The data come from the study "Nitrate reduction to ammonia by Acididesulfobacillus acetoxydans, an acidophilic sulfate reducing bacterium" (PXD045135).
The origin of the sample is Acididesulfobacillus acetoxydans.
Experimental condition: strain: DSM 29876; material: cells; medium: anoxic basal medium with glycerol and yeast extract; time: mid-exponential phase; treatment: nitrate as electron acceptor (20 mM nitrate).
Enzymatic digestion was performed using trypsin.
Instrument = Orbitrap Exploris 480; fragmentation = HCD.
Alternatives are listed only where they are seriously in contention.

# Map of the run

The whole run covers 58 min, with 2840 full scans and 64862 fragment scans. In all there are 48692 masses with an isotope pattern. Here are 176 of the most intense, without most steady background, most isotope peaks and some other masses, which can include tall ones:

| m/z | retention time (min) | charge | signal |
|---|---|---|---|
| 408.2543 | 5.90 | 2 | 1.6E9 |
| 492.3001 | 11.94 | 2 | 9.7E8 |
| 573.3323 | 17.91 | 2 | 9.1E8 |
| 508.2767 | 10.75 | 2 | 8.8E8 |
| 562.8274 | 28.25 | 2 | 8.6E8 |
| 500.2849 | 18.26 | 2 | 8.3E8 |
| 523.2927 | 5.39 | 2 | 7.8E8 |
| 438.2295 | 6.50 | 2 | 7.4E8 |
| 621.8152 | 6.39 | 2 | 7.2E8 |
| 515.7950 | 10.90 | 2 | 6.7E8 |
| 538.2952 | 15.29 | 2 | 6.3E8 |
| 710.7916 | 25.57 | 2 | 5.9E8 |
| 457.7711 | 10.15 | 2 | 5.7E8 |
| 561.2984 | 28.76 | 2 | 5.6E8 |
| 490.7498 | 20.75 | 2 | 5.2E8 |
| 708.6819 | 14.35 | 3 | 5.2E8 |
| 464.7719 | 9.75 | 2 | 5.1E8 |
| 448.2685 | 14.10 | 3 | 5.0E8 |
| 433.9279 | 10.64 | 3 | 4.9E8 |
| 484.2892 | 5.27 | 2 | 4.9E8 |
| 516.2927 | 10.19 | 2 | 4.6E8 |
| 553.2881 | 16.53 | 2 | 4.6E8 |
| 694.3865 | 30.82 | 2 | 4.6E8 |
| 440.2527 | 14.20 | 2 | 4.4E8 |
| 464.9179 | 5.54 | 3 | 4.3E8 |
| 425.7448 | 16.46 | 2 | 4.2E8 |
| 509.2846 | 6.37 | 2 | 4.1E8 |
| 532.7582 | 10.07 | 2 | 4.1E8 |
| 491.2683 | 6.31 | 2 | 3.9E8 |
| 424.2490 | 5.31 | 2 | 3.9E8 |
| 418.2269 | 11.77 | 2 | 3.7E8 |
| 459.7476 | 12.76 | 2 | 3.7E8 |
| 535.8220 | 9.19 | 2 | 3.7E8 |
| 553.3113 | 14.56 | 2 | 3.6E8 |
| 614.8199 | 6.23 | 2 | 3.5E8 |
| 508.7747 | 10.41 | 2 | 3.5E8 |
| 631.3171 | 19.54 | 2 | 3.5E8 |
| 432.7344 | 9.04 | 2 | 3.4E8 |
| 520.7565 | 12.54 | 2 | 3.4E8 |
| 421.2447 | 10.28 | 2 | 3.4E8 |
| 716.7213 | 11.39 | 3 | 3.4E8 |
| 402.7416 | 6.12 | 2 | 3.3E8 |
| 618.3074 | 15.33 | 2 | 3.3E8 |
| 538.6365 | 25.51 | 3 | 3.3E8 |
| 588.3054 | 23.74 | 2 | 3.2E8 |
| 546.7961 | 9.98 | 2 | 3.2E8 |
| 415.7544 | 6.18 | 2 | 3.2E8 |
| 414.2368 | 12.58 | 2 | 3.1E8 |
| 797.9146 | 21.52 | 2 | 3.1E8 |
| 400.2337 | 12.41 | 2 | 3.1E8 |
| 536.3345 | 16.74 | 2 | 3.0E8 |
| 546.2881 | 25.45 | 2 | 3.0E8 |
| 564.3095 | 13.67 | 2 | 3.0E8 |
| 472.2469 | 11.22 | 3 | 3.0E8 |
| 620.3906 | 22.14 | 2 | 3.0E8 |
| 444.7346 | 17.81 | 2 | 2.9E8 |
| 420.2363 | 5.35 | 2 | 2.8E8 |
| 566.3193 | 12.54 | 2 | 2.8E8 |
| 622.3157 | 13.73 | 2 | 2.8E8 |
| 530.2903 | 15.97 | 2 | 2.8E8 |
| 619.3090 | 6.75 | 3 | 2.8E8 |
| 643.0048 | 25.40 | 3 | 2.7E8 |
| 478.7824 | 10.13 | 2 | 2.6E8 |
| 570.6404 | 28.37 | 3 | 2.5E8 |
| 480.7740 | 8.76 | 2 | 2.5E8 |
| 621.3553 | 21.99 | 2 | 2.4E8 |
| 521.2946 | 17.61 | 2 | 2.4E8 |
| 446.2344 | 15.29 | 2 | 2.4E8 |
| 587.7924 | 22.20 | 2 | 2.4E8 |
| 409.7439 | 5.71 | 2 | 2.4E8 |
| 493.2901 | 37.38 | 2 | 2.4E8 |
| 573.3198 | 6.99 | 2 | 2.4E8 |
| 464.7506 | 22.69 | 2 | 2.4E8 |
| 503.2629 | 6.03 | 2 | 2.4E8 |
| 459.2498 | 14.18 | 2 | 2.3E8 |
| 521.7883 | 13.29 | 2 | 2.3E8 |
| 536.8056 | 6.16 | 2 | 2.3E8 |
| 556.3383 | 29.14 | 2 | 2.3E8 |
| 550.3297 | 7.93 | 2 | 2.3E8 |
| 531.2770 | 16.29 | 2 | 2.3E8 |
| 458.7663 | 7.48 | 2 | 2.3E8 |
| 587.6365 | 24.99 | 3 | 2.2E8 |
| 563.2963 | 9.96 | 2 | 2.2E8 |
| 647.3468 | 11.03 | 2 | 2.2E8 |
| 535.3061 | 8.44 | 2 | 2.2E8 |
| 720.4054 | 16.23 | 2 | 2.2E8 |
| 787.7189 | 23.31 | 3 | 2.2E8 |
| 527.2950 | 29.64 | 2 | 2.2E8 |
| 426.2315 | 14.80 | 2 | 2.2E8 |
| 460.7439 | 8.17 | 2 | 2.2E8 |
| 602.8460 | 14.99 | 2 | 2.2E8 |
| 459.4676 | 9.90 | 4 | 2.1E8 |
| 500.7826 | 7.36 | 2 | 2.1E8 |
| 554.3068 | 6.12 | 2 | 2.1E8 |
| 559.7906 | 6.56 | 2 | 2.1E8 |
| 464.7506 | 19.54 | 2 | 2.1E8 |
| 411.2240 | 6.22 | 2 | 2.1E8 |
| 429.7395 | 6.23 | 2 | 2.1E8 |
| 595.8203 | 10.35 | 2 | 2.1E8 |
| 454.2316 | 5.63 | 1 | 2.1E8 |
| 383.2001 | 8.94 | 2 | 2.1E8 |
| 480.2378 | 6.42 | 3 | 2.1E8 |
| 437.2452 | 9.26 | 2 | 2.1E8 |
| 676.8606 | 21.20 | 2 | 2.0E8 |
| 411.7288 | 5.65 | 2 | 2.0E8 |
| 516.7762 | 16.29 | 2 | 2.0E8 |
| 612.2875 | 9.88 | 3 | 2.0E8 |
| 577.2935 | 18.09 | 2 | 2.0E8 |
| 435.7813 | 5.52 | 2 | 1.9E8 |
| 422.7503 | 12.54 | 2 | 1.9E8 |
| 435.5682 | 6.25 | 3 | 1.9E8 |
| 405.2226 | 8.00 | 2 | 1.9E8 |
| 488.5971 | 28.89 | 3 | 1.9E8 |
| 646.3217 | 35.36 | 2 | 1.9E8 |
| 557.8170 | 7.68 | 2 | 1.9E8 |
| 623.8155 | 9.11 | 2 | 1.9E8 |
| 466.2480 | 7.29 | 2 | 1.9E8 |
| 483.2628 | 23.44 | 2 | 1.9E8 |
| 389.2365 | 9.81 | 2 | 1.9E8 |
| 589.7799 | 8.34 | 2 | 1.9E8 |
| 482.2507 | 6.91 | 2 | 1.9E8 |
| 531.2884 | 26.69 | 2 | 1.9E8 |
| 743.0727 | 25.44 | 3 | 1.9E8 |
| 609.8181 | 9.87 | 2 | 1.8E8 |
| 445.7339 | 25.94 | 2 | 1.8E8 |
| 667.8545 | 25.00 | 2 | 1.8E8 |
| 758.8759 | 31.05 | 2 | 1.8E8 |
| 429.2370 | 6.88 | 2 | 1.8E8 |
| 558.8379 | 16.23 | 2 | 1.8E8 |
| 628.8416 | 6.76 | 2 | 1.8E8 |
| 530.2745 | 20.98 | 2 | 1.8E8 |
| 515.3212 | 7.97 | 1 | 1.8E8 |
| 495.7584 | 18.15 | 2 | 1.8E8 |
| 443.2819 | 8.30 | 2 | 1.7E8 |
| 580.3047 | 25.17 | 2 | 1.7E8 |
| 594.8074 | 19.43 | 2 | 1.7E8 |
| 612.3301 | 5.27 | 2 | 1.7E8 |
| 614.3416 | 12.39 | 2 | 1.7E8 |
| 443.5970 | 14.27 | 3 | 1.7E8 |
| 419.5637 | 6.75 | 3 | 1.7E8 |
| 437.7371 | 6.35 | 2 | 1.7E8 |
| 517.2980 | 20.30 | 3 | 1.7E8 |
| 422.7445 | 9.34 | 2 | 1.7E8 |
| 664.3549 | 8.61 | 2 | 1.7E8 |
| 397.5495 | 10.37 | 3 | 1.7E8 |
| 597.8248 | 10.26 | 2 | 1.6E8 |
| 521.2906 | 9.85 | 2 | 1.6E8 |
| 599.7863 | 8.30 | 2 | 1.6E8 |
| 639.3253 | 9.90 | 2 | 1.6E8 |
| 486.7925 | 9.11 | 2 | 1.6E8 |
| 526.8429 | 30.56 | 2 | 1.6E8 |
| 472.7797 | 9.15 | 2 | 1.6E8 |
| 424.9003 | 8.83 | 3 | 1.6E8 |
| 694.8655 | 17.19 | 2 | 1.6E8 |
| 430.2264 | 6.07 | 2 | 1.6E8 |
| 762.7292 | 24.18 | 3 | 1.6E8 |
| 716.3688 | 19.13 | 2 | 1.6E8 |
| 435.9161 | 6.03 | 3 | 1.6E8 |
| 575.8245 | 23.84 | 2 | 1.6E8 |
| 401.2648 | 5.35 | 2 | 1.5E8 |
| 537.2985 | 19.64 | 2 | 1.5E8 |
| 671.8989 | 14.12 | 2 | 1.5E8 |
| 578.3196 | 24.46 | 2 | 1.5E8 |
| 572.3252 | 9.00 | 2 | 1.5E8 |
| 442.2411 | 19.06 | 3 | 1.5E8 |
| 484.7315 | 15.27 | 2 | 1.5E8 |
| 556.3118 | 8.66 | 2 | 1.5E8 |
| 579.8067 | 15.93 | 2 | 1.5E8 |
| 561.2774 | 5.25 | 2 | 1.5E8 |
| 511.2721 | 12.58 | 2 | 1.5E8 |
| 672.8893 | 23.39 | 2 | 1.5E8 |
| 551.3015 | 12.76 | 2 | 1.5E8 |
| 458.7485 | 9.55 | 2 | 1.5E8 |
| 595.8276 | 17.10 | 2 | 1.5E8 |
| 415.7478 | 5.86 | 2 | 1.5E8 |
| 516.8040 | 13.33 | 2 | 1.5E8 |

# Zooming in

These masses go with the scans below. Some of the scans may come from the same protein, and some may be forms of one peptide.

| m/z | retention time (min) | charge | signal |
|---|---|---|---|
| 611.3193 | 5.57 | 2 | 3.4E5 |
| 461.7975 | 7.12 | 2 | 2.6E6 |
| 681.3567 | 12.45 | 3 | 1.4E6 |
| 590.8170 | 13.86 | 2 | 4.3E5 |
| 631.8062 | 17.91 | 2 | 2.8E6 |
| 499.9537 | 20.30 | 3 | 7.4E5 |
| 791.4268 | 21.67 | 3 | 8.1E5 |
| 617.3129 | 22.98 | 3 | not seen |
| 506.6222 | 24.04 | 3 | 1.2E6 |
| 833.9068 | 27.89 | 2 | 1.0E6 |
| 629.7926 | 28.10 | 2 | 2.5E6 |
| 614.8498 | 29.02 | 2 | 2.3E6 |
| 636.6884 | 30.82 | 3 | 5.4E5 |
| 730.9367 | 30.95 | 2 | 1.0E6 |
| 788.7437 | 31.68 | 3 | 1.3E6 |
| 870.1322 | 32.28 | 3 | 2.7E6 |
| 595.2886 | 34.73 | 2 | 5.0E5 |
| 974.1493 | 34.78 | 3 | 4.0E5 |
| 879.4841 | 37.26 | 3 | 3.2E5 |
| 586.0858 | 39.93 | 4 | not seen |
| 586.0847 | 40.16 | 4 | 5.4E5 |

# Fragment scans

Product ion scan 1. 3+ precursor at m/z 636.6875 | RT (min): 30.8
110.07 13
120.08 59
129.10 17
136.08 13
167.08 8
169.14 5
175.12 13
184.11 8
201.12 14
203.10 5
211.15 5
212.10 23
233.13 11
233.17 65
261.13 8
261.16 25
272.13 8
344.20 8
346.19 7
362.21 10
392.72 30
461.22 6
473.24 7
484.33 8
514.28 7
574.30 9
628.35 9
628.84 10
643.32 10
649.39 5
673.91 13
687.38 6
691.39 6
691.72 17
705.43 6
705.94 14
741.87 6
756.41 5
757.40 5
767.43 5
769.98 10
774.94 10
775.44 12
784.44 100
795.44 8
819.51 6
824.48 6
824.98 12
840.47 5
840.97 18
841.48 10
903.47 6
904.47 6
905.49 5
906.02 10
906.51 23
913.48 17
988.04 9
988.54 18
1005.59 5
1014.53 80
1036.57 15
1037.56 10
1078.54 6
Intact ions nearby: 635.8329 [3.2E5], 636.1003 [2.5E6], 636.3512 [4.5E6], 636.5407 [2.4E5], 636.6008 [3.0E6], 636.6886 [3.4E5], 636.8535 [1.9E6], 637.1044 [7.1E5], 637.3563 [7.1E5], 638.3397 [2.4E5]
Top candidate: DIPDRVVPIFIENPQR
Confidence: 0.90
Protein: 4-hydroxybenzoyl-CoA reductase subunit alpha (DEACI_1597, A0A8S0WN18)
Ions assigned:
F immonium	120.08
y1	175.12
a2	201.12
y4	514.28
y5	643.32
y6	756.41
b7	795.44
y14++	840.47
y7	903.47
y7 isotope	904.47
b9-NH3	988.54
b9	1005.59

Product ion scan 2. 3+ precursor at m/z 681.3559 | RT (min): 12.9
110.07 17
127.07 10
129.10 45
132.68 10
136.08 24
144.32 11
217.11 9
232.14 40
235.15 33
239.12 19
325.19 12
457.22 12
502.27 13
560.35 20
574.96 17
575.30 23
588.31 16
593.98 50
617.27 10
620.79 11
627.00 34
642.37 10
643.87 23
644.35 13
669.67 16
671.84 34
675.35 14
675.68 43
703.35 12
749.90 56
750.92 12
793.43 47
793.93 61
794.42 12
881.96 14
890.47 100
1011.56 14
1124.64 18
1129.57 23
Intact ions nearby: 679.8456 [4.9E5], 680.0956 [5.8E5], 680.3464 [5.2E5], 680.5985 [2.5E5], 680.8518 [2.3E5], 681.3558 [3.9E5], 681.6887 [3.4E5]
Top candidate: YVGHSPDRQEALEKVTGR
Confidence: 0.90
Protein: 4-hydroxybenzoyl-CoA reductase subunit alpha (DEACI_1597, A0A8S0WN18)
Ions assigned:
H immonium	110.07
Y immonium	136.08
y2	232.14
a2	235.15
b4	457.22
y5	560.35
y16+++	593.98
b11++	620.79
y17+++	627.00
y11++	643.87
prec-H2O+++	675.35
prec-NH3+++	675.68
y13++	749.90
y14++	793.43
y14++ isotope	793.93
y16-NH3++	881.96
y16++	890.47

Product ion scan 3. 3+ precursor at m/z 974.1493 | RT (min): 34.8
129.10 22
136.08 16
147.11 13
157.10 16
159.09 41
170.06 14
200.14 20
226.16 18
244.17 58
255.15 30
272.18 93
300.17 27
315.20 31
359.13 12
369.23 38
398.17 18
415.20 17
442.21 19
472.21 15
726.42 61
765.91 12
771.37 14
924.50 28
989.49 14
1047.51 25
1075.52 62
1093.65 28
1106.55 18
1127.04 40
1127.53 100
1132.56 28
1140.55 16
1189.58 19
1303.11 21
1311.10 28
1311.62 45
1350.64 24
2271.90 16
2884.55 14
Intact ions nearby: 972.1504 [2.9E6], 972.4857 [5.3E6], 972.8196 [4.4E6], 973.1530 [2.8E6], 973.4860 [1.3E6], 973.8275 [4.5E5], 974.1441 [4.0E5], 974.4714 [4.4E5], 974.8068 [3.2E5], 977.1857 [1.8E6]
Top candidate: WIDENLGDSLWQISGNHNDPSNIAPK
Confidence: 0.90
Protein: Chaperone protein DnaK (DEACI_1565, A0A8S0WFC6)
Ions assigned:
y1-H2O	129.10
y1	147.11
W immonium	159.09
y2-H2O	226.16
y2	244.17
a2	272.18
b2	300.17
y3	315.20
b3	415.20
int. IDEN	472.21
y7	726.42
b6	771.37
y18++	989.49
y20++	1075.52
y11-NH3	1189.58
y24++	1311.10
b11-H2O	1311.62
y13	1350.64

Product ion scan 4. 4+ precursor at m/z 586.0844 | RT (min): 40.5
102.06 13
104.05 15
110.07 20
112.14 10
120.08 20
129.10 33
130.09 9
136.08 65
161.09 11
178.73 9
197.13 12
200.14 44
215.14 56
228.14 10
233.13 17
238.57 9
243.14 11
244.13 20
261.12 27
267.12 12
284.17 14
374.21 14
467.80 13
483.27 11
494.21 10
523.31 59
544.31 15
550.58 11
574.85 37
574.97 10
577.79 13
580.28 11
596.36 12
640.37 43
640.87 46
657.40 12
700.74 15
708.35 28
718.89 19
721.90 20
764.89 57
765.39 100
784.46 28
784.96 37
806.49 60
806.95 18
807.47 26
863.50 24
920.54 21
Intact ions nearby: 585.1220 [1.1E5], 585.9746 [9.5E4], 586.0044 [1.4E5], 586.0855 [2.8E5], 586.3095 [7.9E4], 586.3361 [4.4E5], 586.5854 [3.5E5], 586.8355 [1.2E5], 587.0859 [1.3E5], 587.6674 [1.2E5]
Top candidate: ELPYLLGLYMVDKPILAQHK
Confidence: 0.99
Protein: 4-hydroxybenzoyl-CoA reductase subunit alpha (DEACI_1597, A0A8S0WN18)
Ions assigned:
a1	102.06
M immonium	104.05
H immonium	110.07
y1-H2O	129.10
y1-NH3	130.09
Y immonium	136.08
a2	215.14
b2	243.14
y2	284.17
int. LPY	374.21
y8++	467.80
y4	483.27
int. PYLLG	544.31
y10++	574.85
y5	596.36
y11++	640.37
y11++ isotope	640.87
int. PYLLGL	657.40
y12++	721.90
y7	806.49
y14++	806.95
y15++	863.50

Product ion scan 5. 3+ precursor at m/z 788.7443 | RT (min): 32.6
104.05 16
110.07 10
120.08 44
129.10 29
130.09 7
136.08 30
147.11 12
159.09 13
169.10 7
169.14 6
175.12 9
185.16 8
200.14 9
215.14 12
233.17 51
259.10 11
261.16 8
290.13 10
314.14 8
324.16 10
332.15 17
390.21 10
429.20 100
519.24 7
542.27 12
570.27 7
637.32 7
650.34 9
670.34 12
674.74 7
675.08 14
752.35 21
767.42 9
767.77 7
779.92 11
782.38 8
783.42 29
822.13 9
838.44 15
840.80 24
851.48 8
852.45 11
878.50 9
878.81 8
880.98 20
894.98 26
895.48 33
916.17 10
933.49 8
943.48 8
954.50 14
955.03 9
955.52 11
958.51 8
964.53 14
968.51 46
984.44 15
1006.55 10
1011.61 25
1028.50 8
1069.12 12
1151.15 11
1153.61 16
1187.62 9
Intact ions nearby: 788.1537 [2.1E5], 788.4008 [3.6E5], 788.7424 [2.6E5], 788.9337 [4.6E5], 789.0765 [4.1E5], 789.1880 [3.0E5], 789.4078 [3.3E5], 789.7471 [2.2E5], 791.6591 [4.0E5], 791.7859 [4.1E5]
Top candidate: AYGHLQIPLPARDEGGLFPPES
Confidence: 0.90
Protein: Holliday junction branch migration complex subunit RuvB (ruvB, A0A8S0X5I6)
Ions assigned:
H immonium	110.07
F immonium	120.08
Y immonium	136.08
y3-H2O	314.14
int. PPE	324.16
y3	332.15
y4	429.20
b5	542.27
b6	670.34
b7	783.42
b16++	838.44
b17++	894.98
b17++ isotope	895.48
b18++	968.51

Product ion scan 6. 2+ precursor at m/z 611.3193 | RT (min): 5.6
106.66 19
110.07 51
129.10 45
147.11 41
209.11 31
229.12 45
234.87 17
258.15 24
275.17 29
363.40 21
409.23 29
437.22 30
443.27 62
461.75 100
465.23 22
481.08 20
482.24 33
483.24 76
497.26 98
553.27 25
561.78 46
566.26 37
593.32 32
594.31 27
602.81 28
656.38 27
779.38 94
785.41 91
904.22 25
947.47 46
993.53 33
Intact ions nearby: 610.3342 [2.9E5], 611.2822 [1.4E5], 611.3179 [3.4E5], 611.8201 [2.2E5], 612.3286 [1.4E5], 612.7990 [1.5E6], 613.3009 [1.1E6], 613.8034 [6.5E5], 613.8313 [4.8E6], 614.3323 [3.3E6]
Top candidate: VEAHEVNPAQK
Confidence: 0.99
Protein: Efflux transporter, RND family, MFP subunit (DEACI_0228, A0A8S0WDV8)
Ions assigned:
H immonium	110.07
y1-H2O	129.10
y1	147.11
int. AH	209.11
b2	229.12
y2-NH3	258.15
y2	275.17
a4	409.23
b4	437.22
y4	443.27
y8++	461.75
b9-H2O++	465.23
y9++	497.26
y10-NH3++	553.27
y10++	561.78
b5	566.26
prec-NH3++	602.81
y6	656.38
b7	779.38
y7	785.41
b9	947.47
y9	993.53

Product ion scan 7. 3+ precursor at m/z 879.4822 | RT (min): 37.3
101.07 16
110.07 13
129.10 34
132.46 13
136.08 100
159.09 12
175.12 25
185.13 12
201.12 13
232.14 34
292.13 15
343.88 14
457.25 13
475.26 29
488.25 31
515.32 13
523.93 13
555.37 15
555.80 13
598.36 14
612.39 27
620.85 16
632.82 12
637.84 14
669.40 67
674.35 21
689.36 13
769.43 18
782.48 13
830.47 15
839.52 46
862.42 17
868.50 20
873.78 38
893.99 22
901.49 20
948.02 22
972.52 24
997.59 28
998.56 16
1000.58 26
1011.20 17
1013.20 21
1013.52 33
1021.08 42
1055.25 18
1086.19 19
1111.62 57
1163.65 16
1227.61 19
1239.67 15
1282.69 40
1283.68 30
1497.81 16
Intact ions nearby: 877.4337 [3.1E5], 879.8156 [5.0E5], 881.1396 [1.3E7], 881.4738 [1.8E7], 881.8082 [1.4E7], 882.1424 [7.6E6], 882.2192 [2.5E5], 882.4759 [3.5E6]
Top candidate: AIAFKDLALGYAYQNGTGIGGPLIGR
Confidence: 0.99
Protein: 4-hydroxybenzoyl-CoA reductase subunit alpha (DEACI_1597, A0A8S0WN18)
Ions assigned:
Q immonium	101.07
Y immonium	136.08
y1	175.12
b2	185.13
y2	232.14
int. GYA	292.13
y5	555.37
y6	612.39
y7	669.40
y8	782.48
b8	830.47
y9	839.52
y11	997.59
b10	1000.58
y12	1111.62
b11	1163.65
y13	1239.67

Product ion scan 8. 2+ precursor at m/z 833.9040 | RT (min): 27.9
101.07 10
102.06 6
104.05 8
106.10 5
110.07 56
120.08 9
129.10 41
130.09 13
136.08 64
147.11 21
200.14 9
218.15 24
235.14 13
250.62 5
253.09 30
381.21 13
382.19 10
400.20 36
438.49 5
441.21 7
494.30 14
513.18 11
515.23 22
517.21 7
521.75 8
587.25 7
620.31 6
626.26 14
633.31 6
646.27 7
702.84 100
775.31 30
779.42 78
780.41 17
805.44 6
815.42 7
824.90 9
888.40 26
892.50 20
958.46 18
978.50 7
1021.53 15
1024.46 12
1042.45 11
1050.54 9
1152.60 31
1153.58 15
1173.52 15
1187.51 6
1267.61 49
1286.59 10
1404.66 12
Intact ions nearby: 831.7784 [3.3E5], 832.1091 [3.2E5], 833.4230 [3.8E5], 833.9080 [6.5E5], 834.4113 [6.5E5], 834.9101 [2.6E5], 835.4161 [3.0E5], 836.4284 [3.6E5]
Top candidate: YVHDMELPGMLYAK
Confidence: 0.99
Protein: 4-hydroxybenzoyl-CoA reductase subunit alpha (DEACI_1597, A0A8S0WN18)
Ions assigned:
E immonium	102.06
M immonium	104.05
H immonium	110.07
y1-H2O	129.10
y1-NH3	130.09
Y immonium	136.08
y1	147.11
y2-H2O	200.14
y2	218.15
a2	235.14
int. HD	253.09
y3	381.21
b3-H2O	382.19
b3	400.20
y4	494.30
int. HDME	513.18
b4	515.23
b9++	521.75
b10++	587.25
int. PGMLYA	633.31
b5	646.27
y12++	702.84
b6	775.31
y7	779.42
prec-H2O++	824.90
b7	888.40
y8	892.50
y9	1021.53
b9-H2O	1024.46
b9	1042.45
y10	1152.60
b10	1173.52
y11	1267.61
b11	1286.59
y12	1404.66

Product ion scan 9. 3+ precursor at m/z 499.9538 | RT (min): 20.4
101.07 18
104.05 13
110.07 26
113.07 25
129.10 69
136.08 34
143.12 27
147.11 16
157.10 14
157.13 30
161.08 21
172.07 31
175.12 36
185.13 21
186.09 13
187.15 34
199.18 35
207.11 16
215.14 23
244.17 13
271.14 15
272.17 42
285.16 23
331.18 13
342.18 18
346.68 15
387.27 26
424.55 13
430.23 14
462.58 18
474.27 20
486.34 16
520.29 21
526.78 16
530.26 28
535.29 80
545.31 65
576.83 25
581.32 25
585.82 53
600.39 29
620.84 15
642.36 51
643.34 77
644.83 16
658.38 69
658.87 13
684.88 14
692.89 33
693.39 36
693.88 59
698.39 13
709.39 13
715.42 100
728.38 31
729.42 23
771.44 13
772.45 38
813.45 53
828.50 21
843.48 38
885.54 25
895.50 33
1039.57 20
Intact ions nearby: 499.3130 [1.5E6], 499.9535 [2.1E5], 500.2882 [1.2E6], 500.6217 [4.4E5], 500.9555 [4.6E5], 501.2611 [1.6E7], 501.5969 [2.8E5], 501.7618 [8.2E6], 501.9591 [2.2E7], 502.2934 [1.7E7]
Top candidate: LTITPEAAGEIARR
Confidence: 0.99
Protein: Holliday junction branch migration complex subunit RuvB (ruvB, A0A8S0X5I6)
Ions assigned:
y1	175.12
a2	187.15
b2	215.14
y10-NH3++	526.78
y10++	535.29
y11++	585.82
y12++	642.36
y13++	692.89
y13++ isotope	693.39
y13++ 2nd isotope	693.88
y7	772.45
y8	843.48
Looks chimeric with: GVNALAEAVR, 2+, precursor 500.29. Ions: b2 157.10, b3 271.14, b4 342.18, y4 474.27, y5 545.31

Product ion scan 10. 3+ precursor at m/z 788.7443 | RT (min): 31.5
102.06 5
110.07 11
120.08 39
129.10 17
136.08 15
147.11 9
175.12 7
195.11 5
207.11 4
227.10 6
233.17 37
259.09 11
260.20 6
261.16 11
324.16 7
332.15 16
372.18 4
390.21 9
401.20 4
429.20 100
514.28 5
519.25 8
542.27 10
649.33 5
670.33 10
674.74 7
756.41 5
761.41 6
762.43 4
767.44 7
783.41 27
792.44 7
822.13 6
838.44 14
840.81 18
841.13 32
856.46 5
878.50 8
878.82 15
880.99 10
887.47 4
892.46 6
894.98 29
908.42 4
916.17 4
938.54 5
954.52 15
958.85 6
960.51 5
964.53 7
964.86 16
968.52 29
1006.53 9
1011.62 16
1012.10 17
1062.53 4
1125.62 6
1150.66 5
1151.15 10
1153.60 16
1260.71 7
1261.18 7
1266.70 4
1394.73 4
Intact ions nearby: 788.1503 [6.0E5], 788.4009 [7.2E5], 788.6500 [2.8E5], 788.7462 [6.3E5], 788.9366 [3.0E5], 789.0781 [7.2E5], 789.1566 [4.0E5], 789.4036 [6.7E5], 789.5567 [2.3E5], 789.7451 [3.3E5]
Same precursor as scan 5. The peaks in common include that scan's b5, b6, b7, b16++, b17++, b18++, y3 and y4.
Top candidate: AYGHLQIPLPARDEGGLFPPES
Confidence: 0.90
Protein: Holliday junction branch migration complex subunit RuvB (ruvB, A0A8S0X5I6)
Ions assigned:
E immonium	102.06
H immonium	110.07
F immonium	120.08
Y immonium	136.08
a2	207.11
int. PPE	324.16
y3	332.15
y4	429.20
a5	514.28
b5	542.27
b6	670.33
b7	783.41
b16++	838.44
b17++	894.98
b18++	968.52

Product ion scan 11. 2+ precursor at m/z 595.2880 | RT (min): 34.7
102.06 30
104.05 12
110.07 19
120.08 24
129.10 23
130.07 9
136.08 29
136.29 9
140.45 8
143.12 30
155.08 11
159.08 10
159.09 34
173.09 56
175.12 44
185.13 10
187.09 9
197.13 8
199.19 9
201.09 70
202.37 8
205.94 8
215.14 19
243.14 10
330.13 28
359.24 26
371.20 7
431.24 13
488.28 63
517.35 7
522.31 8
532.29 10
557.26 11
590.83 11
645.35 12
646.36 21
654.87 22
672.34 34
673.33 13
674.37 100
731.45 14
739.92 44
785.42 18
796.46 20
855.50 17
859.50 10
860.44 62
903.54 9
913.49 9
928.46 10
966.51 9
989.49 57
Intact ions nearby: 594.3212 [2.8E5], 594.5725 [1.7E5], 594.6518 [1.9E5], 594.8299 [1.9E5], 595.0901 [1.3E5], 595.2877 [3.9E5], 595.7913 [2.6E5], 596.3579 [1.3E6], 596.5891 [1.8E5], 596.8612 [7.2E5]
Top candidate: AEEWWEALR
Confidence: 0.99
Protein: Chaperone protein DnaK (DEACI_1565, A0A8S0WFC6)
Ions assigned:
E immonium	102.06
W immonium	159.09
a2	173.09
y1	175.12
int. AL	185.13
b2	201.09
b3	330.13
y3	359.24
y4	488.28
y5	674.37
y6	860.44
y7	989.49

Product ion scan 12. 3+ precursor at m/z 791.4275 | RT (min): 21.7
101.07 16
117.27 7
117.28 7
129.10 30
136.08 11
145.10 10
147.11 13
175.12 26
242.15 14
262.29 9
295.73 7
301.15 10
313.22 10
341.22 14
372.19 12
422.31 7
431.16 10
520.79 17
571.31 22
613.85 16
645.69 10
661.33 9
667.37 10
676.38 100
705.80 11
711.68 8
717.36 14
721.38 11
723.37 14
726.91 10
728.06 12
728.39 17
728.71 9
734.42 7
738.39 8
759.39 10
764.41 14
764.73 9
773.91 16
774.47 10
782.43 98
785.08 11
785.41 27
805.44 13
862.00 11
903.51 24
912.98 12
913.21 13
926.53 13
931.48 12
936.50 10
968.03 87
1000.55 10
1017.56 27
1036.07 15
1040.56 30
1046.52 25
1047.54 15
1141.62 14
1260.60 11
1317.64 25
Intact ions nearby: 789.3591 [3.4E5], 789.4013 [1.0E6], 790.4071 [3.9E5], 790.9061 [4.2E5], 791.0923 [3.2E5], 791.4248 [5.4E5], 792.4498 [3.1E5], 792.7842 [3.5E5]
Top candidate: TAQAKELLAKGDVDTINEAVER picked at isotope +1
Confidence: 0.99
Protein: UPF0735 ACT domain-containing protein DEACI_2608 (DEACI_2608, A0A8S0WPM4)
Ions assigned:
Q immonium	101.07
a2	145.10
y1	175.12
b3	301.15
int. LAK	313.22
b4	372.19
b12++	613.85
y6	717.36
y13++	723.37
prec-H2O+++	785.08
prec-NH3+++	785.41
b9	926.53
y8	931.48
y17++	936.50
y18++	1000.55
y19++	1036.07
y9	1046.52
y11	1260.60
y12	1317.64

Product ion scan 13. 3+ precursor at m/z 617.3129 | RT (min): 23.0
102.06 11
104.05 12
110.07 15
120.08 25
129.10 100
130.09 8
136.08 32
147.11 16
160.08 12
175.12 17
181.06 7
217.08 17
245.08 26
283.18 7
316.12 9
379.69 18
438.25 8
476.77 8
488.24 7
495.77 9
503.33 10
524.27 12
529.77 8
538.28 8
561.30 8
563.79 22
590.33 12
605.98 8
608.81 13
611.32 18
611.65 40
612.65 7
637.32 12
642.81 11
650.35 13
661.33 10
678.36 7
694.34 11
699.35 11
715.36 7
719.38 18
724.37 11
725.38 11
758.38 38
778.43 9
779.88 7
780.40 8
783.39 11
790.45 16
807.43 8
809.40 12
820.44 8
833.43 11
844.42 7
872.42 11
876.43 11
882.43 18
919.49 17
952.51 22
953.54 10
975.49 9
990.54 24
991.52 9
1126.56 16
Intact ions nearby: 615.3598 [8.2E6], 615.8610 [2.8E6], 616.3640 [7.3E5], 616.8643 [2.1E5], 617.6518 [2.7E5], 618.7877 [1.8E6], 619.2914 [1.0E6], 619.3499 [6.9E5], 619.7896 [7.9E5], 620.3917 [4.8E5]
Top candidate: YKEGVFPFYEASREK
Confidence: 0.99
Protein: UPF0735 ACT domain-containing protein DEACI_2608 (DEACI_2608, A0A8S0WPM4)
Ions assigned:
E immonium	102.06
F immonium	120.08
y1-H2O	129.10
y1-NH3	130.09
Y immonium	136.08
y1	147.11
y9++	563.79
y5	590.33
prec-H2O+++	611.32
prec-H2O+++ isotope	611.65
y10++	637.32
y12++	715.36
y6	719.38
b6	724.37
y13++	779.88
y7	882.43
y9	1126.56

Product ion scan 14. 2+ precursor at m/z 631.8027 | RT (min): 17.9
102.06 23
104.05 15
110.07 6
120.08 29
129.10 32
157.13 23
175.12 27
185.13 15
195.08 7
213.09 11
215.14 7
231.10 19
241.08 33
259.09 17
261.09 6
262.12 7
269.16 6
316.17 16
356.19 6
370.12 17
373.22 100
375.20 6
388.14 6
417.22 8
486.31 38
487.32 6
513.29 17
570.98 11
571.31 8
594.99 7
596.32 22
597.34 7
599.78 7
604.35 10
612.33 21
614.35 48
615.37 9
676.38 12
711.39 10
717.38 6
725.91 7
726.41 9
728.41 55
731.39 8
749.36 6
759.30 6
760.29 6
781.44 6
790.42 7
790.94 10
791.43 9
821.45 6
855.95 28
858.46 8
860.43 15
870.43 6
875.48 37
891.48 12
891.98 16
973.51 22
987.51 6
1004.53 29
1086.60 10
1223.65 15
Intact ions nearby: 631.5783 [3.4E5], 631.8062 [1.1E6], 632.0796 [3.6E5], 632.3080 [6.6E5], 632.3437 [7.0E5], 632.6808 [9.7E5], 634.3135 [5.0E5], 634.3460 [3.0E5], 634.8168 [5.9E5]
Top candidate: EEEFNQLPTR
Confidence: 0.90
Protein: 4-hydroxybenzoyl-CoA reductase subunit alpha (DEACI_1597, A0A8S0WN18)
Ions assigned:
a1	102.06
F immonium	120.08
y1	175.12
a2	231.10
b2-H2O	241.08
b2	259.09
int. FN	262.12
y3-NH3	356.19
b3-H2O	370.12
y3	373.22
b3	388.14
y4	486.31
y5-NH3	597.34
y6-NH3	711.39
y6	728.41
b6-H2O	759.30
b6-NH3	760.29
y7-NH3	858.46
y7	875.48
y8	1004.53
Looks chimeric with: LAMEVKHILENNKAER, 3+, precursor 632.35. Ions: b2 185.13, y3 375.20, y6 731.39, y7 860.43, y8 973.51, y9 1086.60, y10 1223.65

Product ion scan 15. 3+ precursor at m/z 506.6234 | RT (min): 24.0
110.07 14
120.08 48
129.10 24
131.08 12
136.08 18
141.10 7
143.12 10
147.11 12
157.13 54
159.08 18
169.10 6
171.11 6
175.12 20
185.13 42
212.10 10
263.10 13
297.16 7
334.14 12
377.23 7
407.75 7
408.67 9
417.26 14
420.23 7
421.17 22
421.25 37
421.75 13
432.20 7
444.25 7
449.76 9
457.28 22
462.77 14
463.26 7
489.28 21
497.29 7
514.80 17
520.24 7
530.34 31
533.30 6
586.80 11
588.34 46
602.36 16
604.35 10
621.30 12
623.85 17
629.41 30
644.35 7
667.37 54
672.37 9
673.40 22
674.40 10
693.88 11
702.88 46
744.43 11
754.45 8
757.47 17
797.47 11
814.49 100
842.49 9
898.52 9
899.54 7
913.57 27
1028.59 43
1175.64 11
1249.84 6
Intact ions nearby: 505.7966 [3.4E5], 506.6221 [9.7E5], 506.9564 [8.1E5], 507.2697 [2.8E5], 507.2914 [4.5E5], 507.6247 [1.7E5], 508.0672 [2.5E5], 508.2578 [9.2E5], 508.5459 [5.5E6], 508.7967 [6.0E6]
Top candidate: IASAFDVGQVINRK
Confidence: 0.99
Protein: 4-hydroxybenzoyl-CoA reductase subunit alpha (DEACI_1597, A0A8S0WN18)
Ions assigned:
F immonium	120.08
y1-H2O	129.10
int. AS-CO	131.08
y1	147.11
a2	157.13
int. AS	159.08
b2	185.13
int. FD	263.10
y7++	407.75
y3	417.26
int. SAFD	421.17
y8++	457.28
y9++	514.80
y4	530.34
y10++	588.34
y11++	623.85
y5	629.41
y12++	667.37
y13-H2O++	693.88
y13++	702.88
y6	757.47
y7-NH3	797.47
y7	814.49
y8	913.57
y9	1028.59

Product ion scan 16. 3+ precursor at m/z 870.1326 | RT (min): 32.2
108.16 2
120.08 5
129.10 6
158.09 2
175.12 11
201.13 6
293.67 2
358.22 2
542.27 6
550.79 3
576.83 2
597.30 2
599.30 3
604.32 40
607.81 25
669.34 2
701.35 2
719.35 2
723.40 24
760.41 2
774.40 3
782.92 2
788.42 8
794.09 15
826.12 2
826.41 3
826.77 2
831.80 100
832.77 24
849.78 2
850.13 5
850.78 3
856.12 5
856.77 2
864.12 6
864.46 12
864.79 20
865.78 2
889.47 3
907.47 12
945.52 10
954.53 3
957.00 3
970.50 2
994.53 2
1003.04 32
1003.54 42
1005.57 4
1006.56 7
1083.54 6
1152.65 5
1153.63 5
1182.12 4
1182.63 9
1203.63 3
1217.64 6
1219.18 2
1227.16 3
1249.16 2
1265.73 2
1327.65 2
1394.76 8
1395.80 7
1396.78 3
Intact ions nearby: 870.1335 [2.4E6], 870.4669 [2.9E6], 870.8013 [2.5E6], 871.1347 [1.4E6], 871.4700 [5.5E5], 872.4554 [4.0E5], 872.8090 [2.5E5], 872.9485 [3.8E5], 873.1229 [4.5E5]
Top candidate: DIPDRVVPIFIENPQRDGPFGAR
Confidence: 0.99
Protein: 4-hydroxybenzoyl-CoA reductase subunit alpha (DEACI_1597, A0A8S0WN18)
Ions assigned:
F immonium	120.08
y1-NH3	158.09
y1	175.12
a2	201.13
int. PIF	358.22
y10-NH3++	542.27
y10++	550.79
b10++	576.83
b5	597.30
y11-NH3++	599.30
y6	604.32
y11++	607.81
y7-H2O	701.35
y7	719.35
y21+++	794.09
prec-H2O+++	864.12
prec-NH3+++	864.46
prec-NH3+++ isotope	864.79
y16++	907.47
b16++	945.52
y17++	957.00
b17-NH3++	994.53
b17++	1003.04
b17++ isotope	1003.54
b9	1005.57
y18++	1006.56
y10-NH3	1083.54
b10	1152.65
b21++	1182.12
b22++	1217.64
b11	1265.73
b12	1394.76

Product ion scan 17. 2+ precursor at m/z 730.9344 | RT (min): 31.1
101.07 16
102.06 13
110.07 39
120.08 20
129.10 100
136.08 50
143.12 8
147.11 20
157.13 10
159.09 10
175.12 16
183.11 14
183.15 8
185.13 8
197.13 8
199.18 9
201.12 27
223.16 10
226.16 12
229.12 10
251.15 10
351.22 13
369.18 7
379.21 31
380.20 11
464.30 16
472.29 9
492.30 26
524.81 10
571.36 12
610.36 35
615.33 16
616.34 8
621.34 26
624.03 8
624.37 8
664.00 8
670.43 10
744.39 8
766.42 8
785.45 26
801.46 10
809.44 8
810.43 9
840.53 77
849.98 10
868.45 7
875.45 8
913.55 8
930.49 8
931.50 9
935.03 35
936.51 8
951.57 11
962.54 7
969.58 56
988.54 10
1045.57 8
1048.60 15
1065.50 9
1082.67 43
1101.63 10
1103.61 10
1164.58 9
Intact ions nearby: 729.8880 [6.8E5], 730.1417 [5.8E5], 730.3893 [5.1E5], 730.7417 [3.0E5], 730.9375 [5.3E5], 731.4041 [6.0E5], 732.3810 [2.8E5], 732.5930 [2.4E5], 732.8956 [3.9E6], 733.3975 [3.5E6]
Top candidate: AGIHLEPLGVVLSR
Confidence: 0.90
Protein: 4-hydroxybenzoyl-CoA reductase subunit alpha (DEACI_1597, A0A8S0WN18)
Ions assigned:
a2	101.07
E immonium	102.06
H immonium	110.07
y1	175.12
a4	351.22
b4	379.21
a5	464.30
b5	492.30
y11++	610.36
b6	621.34
y8	840.53
y9-H2O	951.57
y9	969.58
y10	1082.67

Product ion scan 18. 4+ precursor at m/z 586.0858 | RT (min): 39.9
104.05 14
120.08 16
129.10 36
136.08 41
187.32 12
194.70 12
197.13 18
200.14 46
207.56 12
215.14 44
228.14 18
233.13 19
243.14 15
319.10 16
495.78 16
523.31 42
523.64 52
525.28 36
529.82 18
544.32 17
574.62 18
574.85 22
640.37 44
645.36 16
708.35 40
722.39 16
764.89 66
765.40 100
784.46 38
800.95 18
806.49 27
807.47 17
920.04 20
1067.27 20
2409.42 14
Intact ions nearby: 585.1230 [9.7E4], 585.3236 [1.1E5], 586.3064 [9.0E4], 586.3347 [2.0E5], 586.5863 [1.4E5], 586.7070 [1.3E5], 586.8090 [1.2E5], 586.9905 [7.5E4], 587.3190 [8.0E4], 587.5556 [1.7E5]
The same precursor as scan 4. The peaks in common include that scan's b2, y7, y10++ and y11++.
Top candidate: ELPYLLGLYMVDKPILAQHK
Confidence: 0.90
Protein: 4-hydroxybenzoyl-CoA reductase subunit alpha (DEACI_1597, A0A8S0WN18)
Ions assigned:
M immonium	104.05
y1-H2O	129.10
Y immonium	136.08
a2	215.14
b2	243.14
y10++	574.85
y11++	640.37
y7	806.49
y16++	920.04

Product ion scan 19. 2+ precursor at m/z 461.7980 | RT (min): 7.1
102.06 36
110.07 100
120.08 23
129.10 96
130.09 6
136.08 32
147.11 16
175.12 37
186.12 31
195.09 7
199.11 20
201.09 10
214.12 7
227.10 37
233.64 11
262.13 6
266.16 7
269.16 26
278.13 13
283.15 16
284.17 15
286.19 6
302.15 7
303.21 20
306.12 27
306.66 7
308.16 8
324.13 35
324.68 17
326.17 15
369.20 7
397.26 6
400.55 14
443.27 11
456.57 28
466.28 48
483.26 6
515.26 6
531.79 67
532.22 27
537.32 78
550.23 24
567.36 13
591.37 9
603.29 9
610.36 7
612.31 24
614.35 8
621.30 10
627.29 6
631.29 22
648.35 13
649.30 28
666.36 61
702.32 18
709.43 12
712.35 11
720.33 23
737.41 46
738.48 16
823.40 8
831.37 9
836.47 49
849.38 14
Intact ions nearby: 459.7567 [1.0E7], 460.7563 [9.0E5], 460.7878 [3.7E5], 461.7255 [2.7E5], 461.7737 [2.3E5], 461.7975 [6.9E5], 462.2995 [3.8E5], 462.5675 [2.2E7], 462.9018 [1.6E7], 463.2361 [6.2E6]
Top candidate: GKGLAVLHK
Confidence: 0.90
Protein: 4-hydroxybenzoyl-CoA reductase subunit alpha (DEACI_1597, A0A8S0WN18)
Ions assigned:
H immonium	110.07
y1-H2O	129.10
y1-NH3	130.09
y1	147.11
b2	186.12
y2-H2O	266.16
y2	284.17
y3	397.26
y5	567.36
Looks chimeric with: EGHPEVAEAYKR, 3+, precursor 462.57. Ions: y1 175.12, y2 303.21, b3 324.13, y3 466.28, y4 537.32, b5 550.23, b6 649.30, y5 666.36, b7 720.33, y7 836.47, b8 849.38

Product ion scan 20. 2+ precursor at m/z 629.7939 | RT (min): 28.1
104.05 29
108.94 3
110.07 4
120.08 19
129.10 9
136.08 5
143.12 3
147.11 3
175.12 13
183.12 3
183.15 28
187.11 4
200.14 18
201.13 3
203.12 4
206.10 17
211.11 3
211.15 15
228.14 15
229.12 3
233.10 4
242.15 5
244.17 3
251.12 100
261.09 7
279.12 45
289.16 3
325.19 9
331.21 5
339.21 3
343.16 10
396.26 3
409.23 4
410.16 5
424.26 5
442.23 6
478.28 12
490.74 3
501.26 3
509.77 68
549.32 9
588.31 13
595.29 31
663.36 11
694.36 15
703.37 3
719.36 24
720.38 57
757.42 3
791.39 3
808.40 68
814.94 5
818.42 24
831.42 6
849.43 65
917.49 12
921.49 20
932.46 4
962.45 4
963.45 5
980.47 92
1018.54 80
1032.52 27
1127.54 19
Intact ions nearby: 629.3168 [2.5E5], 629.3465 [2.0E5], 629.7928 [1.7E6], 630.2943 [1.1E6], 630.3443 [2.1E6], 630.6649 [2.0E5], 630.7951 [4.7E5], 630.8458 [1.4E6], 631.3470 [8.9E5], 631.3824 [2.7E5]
Top candidate: MFMEGNAFGVR
Confidence: 0.99
Protein: Chaperone protein DnaK (DEACI_1565, A0A8S0WFC6)
Ions assigned:
M immonium	104.05
F immonium	120.08
y1	175.12
int. ME-CO	233.10
a2	251.12
int. ME	261.09
b2	279.12
y3	331.21
b3	410.16
y4	478.28
y9++	490.74
y5	549.32
y6	663.36
y7	720.38
y8-H2O	831.42
y8	849.43
y9-H2O	962.45
y9-NH3	963.45
y9	980.47
y10	1127.54
Looks chimeric with: AGIPINVGEFSR, 2+, precursor 630.34. Ions: b3 242.15, b4 339.21, y3 409.23, y5 595.29, y6 694.36, y7 808.40, y8 921.49, y9 1018.54

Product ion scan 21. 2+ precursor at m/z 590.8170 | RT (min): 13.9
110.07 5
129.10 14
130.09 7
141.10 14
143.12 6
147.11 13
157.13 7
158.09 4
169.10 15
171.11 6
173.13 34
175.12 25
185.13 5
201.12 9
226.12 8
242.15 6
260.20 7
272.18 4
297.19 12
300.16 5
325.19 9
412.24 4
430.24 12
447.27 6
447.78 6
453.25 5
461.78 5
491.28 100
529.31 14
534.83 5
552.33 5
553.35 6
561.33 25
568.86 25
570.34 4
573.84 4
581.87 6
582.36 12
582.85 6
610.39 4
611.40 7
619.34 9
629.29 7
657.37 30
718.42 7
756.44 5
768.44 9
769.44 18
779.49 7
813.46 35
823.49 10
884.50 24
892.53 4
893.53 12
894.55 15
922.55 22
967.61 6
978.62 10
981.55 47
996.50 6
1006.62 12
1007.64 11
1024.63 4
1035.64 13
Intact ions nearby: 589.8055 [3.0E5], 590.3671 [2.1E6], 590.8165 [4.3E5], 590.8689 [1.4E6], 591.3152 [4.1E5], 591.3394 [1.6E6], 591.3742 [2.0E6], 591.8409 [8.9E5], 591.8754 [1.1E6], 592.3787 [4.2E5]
Top candidate: LADYVGQSTVK
Confidence: 0.90
Protein: Holliday junction branch migration complex subunit RuvB (ruvB, A0A8S0X5I6)
Ions assigned:
y1-H2O	129.10
y1-NH3	130.09
y1	147.11
a2	157.13
b2	185.13
b3	300.16
y6	619.34
y7	718.42
y9	996.50
Looks chimeric with: TVPAGVQVSAPR, 2+, precursor 591.34. Ions: y1 175.12, b2 201.12, y2 272.18, y4 430.24, y5 529.31, y6 657.37, y7 756.44, y8 813.46, y9 884.50, y10 981.55

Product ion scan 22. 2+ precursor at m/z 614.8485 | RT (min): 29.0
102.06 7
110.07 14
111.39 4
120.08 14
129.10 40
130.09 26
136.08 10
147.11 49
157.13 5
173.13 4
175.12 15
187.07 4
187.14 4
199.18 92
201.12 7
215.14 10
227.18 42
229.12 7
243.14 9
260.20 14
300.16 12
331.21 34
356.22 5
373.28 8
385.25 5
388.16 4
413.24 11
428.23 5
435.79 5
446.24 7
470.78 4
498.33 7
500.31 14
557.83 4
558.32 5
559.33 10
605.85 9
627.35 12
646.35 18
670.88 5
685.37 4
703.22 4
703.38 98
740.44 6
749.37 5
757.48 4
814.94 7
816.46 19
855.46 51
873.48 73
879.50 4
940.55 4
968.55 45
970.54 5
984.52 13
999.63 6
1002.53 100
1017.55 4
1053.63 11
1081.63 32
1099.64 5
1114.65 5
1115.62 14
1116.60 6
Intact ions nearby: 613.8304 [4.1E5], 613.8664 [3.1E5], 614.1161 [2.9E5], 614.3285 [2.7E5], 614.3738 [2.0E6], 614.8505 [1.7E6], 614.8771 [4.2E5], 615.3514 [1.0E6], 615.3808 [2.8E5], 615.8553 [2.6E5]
Top candidate: LLEGLGSLDGVR
Confidence: 0.90
Protein: UPF0735 ACT domain-containing protein DEACI_2608 (DEACI_2608, A0A8S0WPM4)
Ions assigned:
E immonium	102.06
int. SL-CO	173.13
y1	175.12
int. EG	187.07
a2	199.18
int. SL	201.12
int. LE-CO	215.14
b2	227.18
int. LE	243.14
int. LEG	300.16
y3	331.21
b3	356.22
a4	385.25
b4	413.24
y9-H2O++	428.23
y4	446.24
y5	559.33
prec-H2O++	605.85
y6	646.35
y7-H2O	685.37
y7	703.38
y8	816.46
y9-H2O	855.46
y9	873.48
y10-H2O	984.52
y10	1002.53
y11	1115.62
Looks chimeric with: LDELRLDLLK, 2+, precursor 614.37. Ions: y1 147.11, b2 229.12, y2 260.20, y3 373.28, b5 627.35, b6 740.44, b8 968.55, y8 999.63, b9 1081.63, y9 1114.65

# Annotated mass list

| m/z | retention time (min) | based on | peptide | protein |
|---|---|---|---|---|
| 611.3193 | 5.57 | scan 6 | VEAHEVNPAQK | Efflux transporter, RND family, MFP subunit (A0A8S0WDV8) |
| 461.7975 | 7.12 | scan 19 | GKGLAVLHK | 4-hydroxybenzoyl-CoA reductase subunit alpha (A0A8S0WN18) |
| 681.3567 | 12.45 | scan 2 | YVGHSPDRQEALEKVTGR | 4-hydroxybenzoyl-CoA reductase subunit alpha (A0A8S0WN18) |
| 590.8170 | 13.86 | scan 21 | LADYVGQSTVK | ruvB |
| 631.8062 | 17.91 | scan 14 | EEEFNQLPTR | 4-hydroxybenzoyl-CoA reductase subunit alpha (A0A8S0WN18) |
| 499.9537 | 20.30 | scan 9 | LTITPEAAGEIARR | ruvB |
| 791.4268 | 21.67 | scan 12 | TAQAKELLAKGDVDTINEAVER picked at isotope +1 | UPF0735 ACT domain-containing protein DEACI_2608 (A0A8S0WPM4) |
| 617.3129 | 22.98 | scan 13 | YKEGVFPFYEASREK | UPF0735 ACT domain-containing protein DEACI_2608 (A0A8S0WPM4) |
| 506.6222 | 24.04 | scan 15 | IASAFDVGQVINRK | 4-hydroxybenzoyl-CoA reductase subunit alpha (A0A8S0WN18) |
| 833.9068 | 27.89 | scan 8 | YVHDMELPGMLYAK | 4-hydroxybenzoyl-CoA reductase subunit alpha (A0A8S0WN18) |
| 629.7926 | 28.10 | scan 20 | MFMEGNAFGVR | Chaperone protein DnaK (A0A8S0WFC6) |
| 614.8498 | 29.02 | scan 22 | LLEGLGSLDGVR | UPF0735 ACT domain-containing protein DEACI_2608 (A0A8S0WPM4) |
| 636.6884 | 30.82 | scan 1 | DIPDRVVPIFIENPQR | 4-hydroxybenzoyl-CoA reductase subunit alpha (A0A8S0WN18) |
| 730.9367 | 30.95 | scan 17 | AGIHLEPLGVVLSR | 4-hydroxybenzoyl-CoA reductase subunit alpha (A0A8S0WN18) |
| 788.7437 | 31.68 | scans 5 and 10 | AYGHLQIPLPARDEGGLFPPES | ruvB |
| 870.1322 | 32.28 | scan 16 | DIPDRVVPIFIENPQRDGPFGAR | 4-hydroxybenzoyl-CoA reductase subunit alpha (A0A8S0WN18) |
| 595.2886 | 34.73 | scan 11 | AEEWWEALR | Chaperone protein DnaK (A0A8S0WFC6) |
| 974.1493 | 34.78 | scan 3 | WIDENLGDSLWQISGNHNDPSNIAPK | Chaperone protein DnaK (A0A8S0WFC6) |
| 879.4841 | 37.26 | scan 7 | AIAFKDLALGYAYQNGTGIGGPLIGR | 4-hydroxybenzoyl-CoA reductase subunit alpha (A0A8S0WN18) |
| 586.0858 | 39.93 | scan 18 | ELPYLLGLYMVDKPILAQHK | 4-hydroxybenzoyl-CoA reductase subunit alpha (A0A8S0WN18) |
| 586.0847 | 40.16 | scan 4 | ELPYLLGLYMVDKPILAQHK | 4-hydroxybenzoyl-CoA reductase subunit alpha (A0A8S0WN18) |

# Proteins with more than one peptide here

- Scans 1, 2, 4, 7, 8, 14, 15, 16, 17, 18 and 19: 10 peptides of 4-hydroxybenzoyl-CoA reductase subunit alpha (DEACI_1597, A0A8S0WN18). These scans cover residues 20-37, 40-53, 86-105, 270-283, 297-306, 466-474, 600-625, 672-685 and 730-752 of its 797 residues.
- Scans 3, 11 and 20: 3 peptides of Chaperone protein DnaK (DEACI_1565, A0A8S0WFC6). These scans cover residues 47-55, 111-136 and 368-378 of its 495 residues.
- Scans 5, 9, 10 and 21: 3 peptides of Holliday junction branch migration complex subunit RuvB (ruvB, A0A8S0X5I6). These scans cover residues 25-35, 199-212 and 321-342 of its 342 residues.
- Scans 12, 13 and 22: 3 peptides of UPF0735 ACT domain-containing protein DEACI_2608 (DEACI_2608, A0A8S0WPM4). These scans cover residues 23-44, 55-69 and 129-140 of its 148 residues.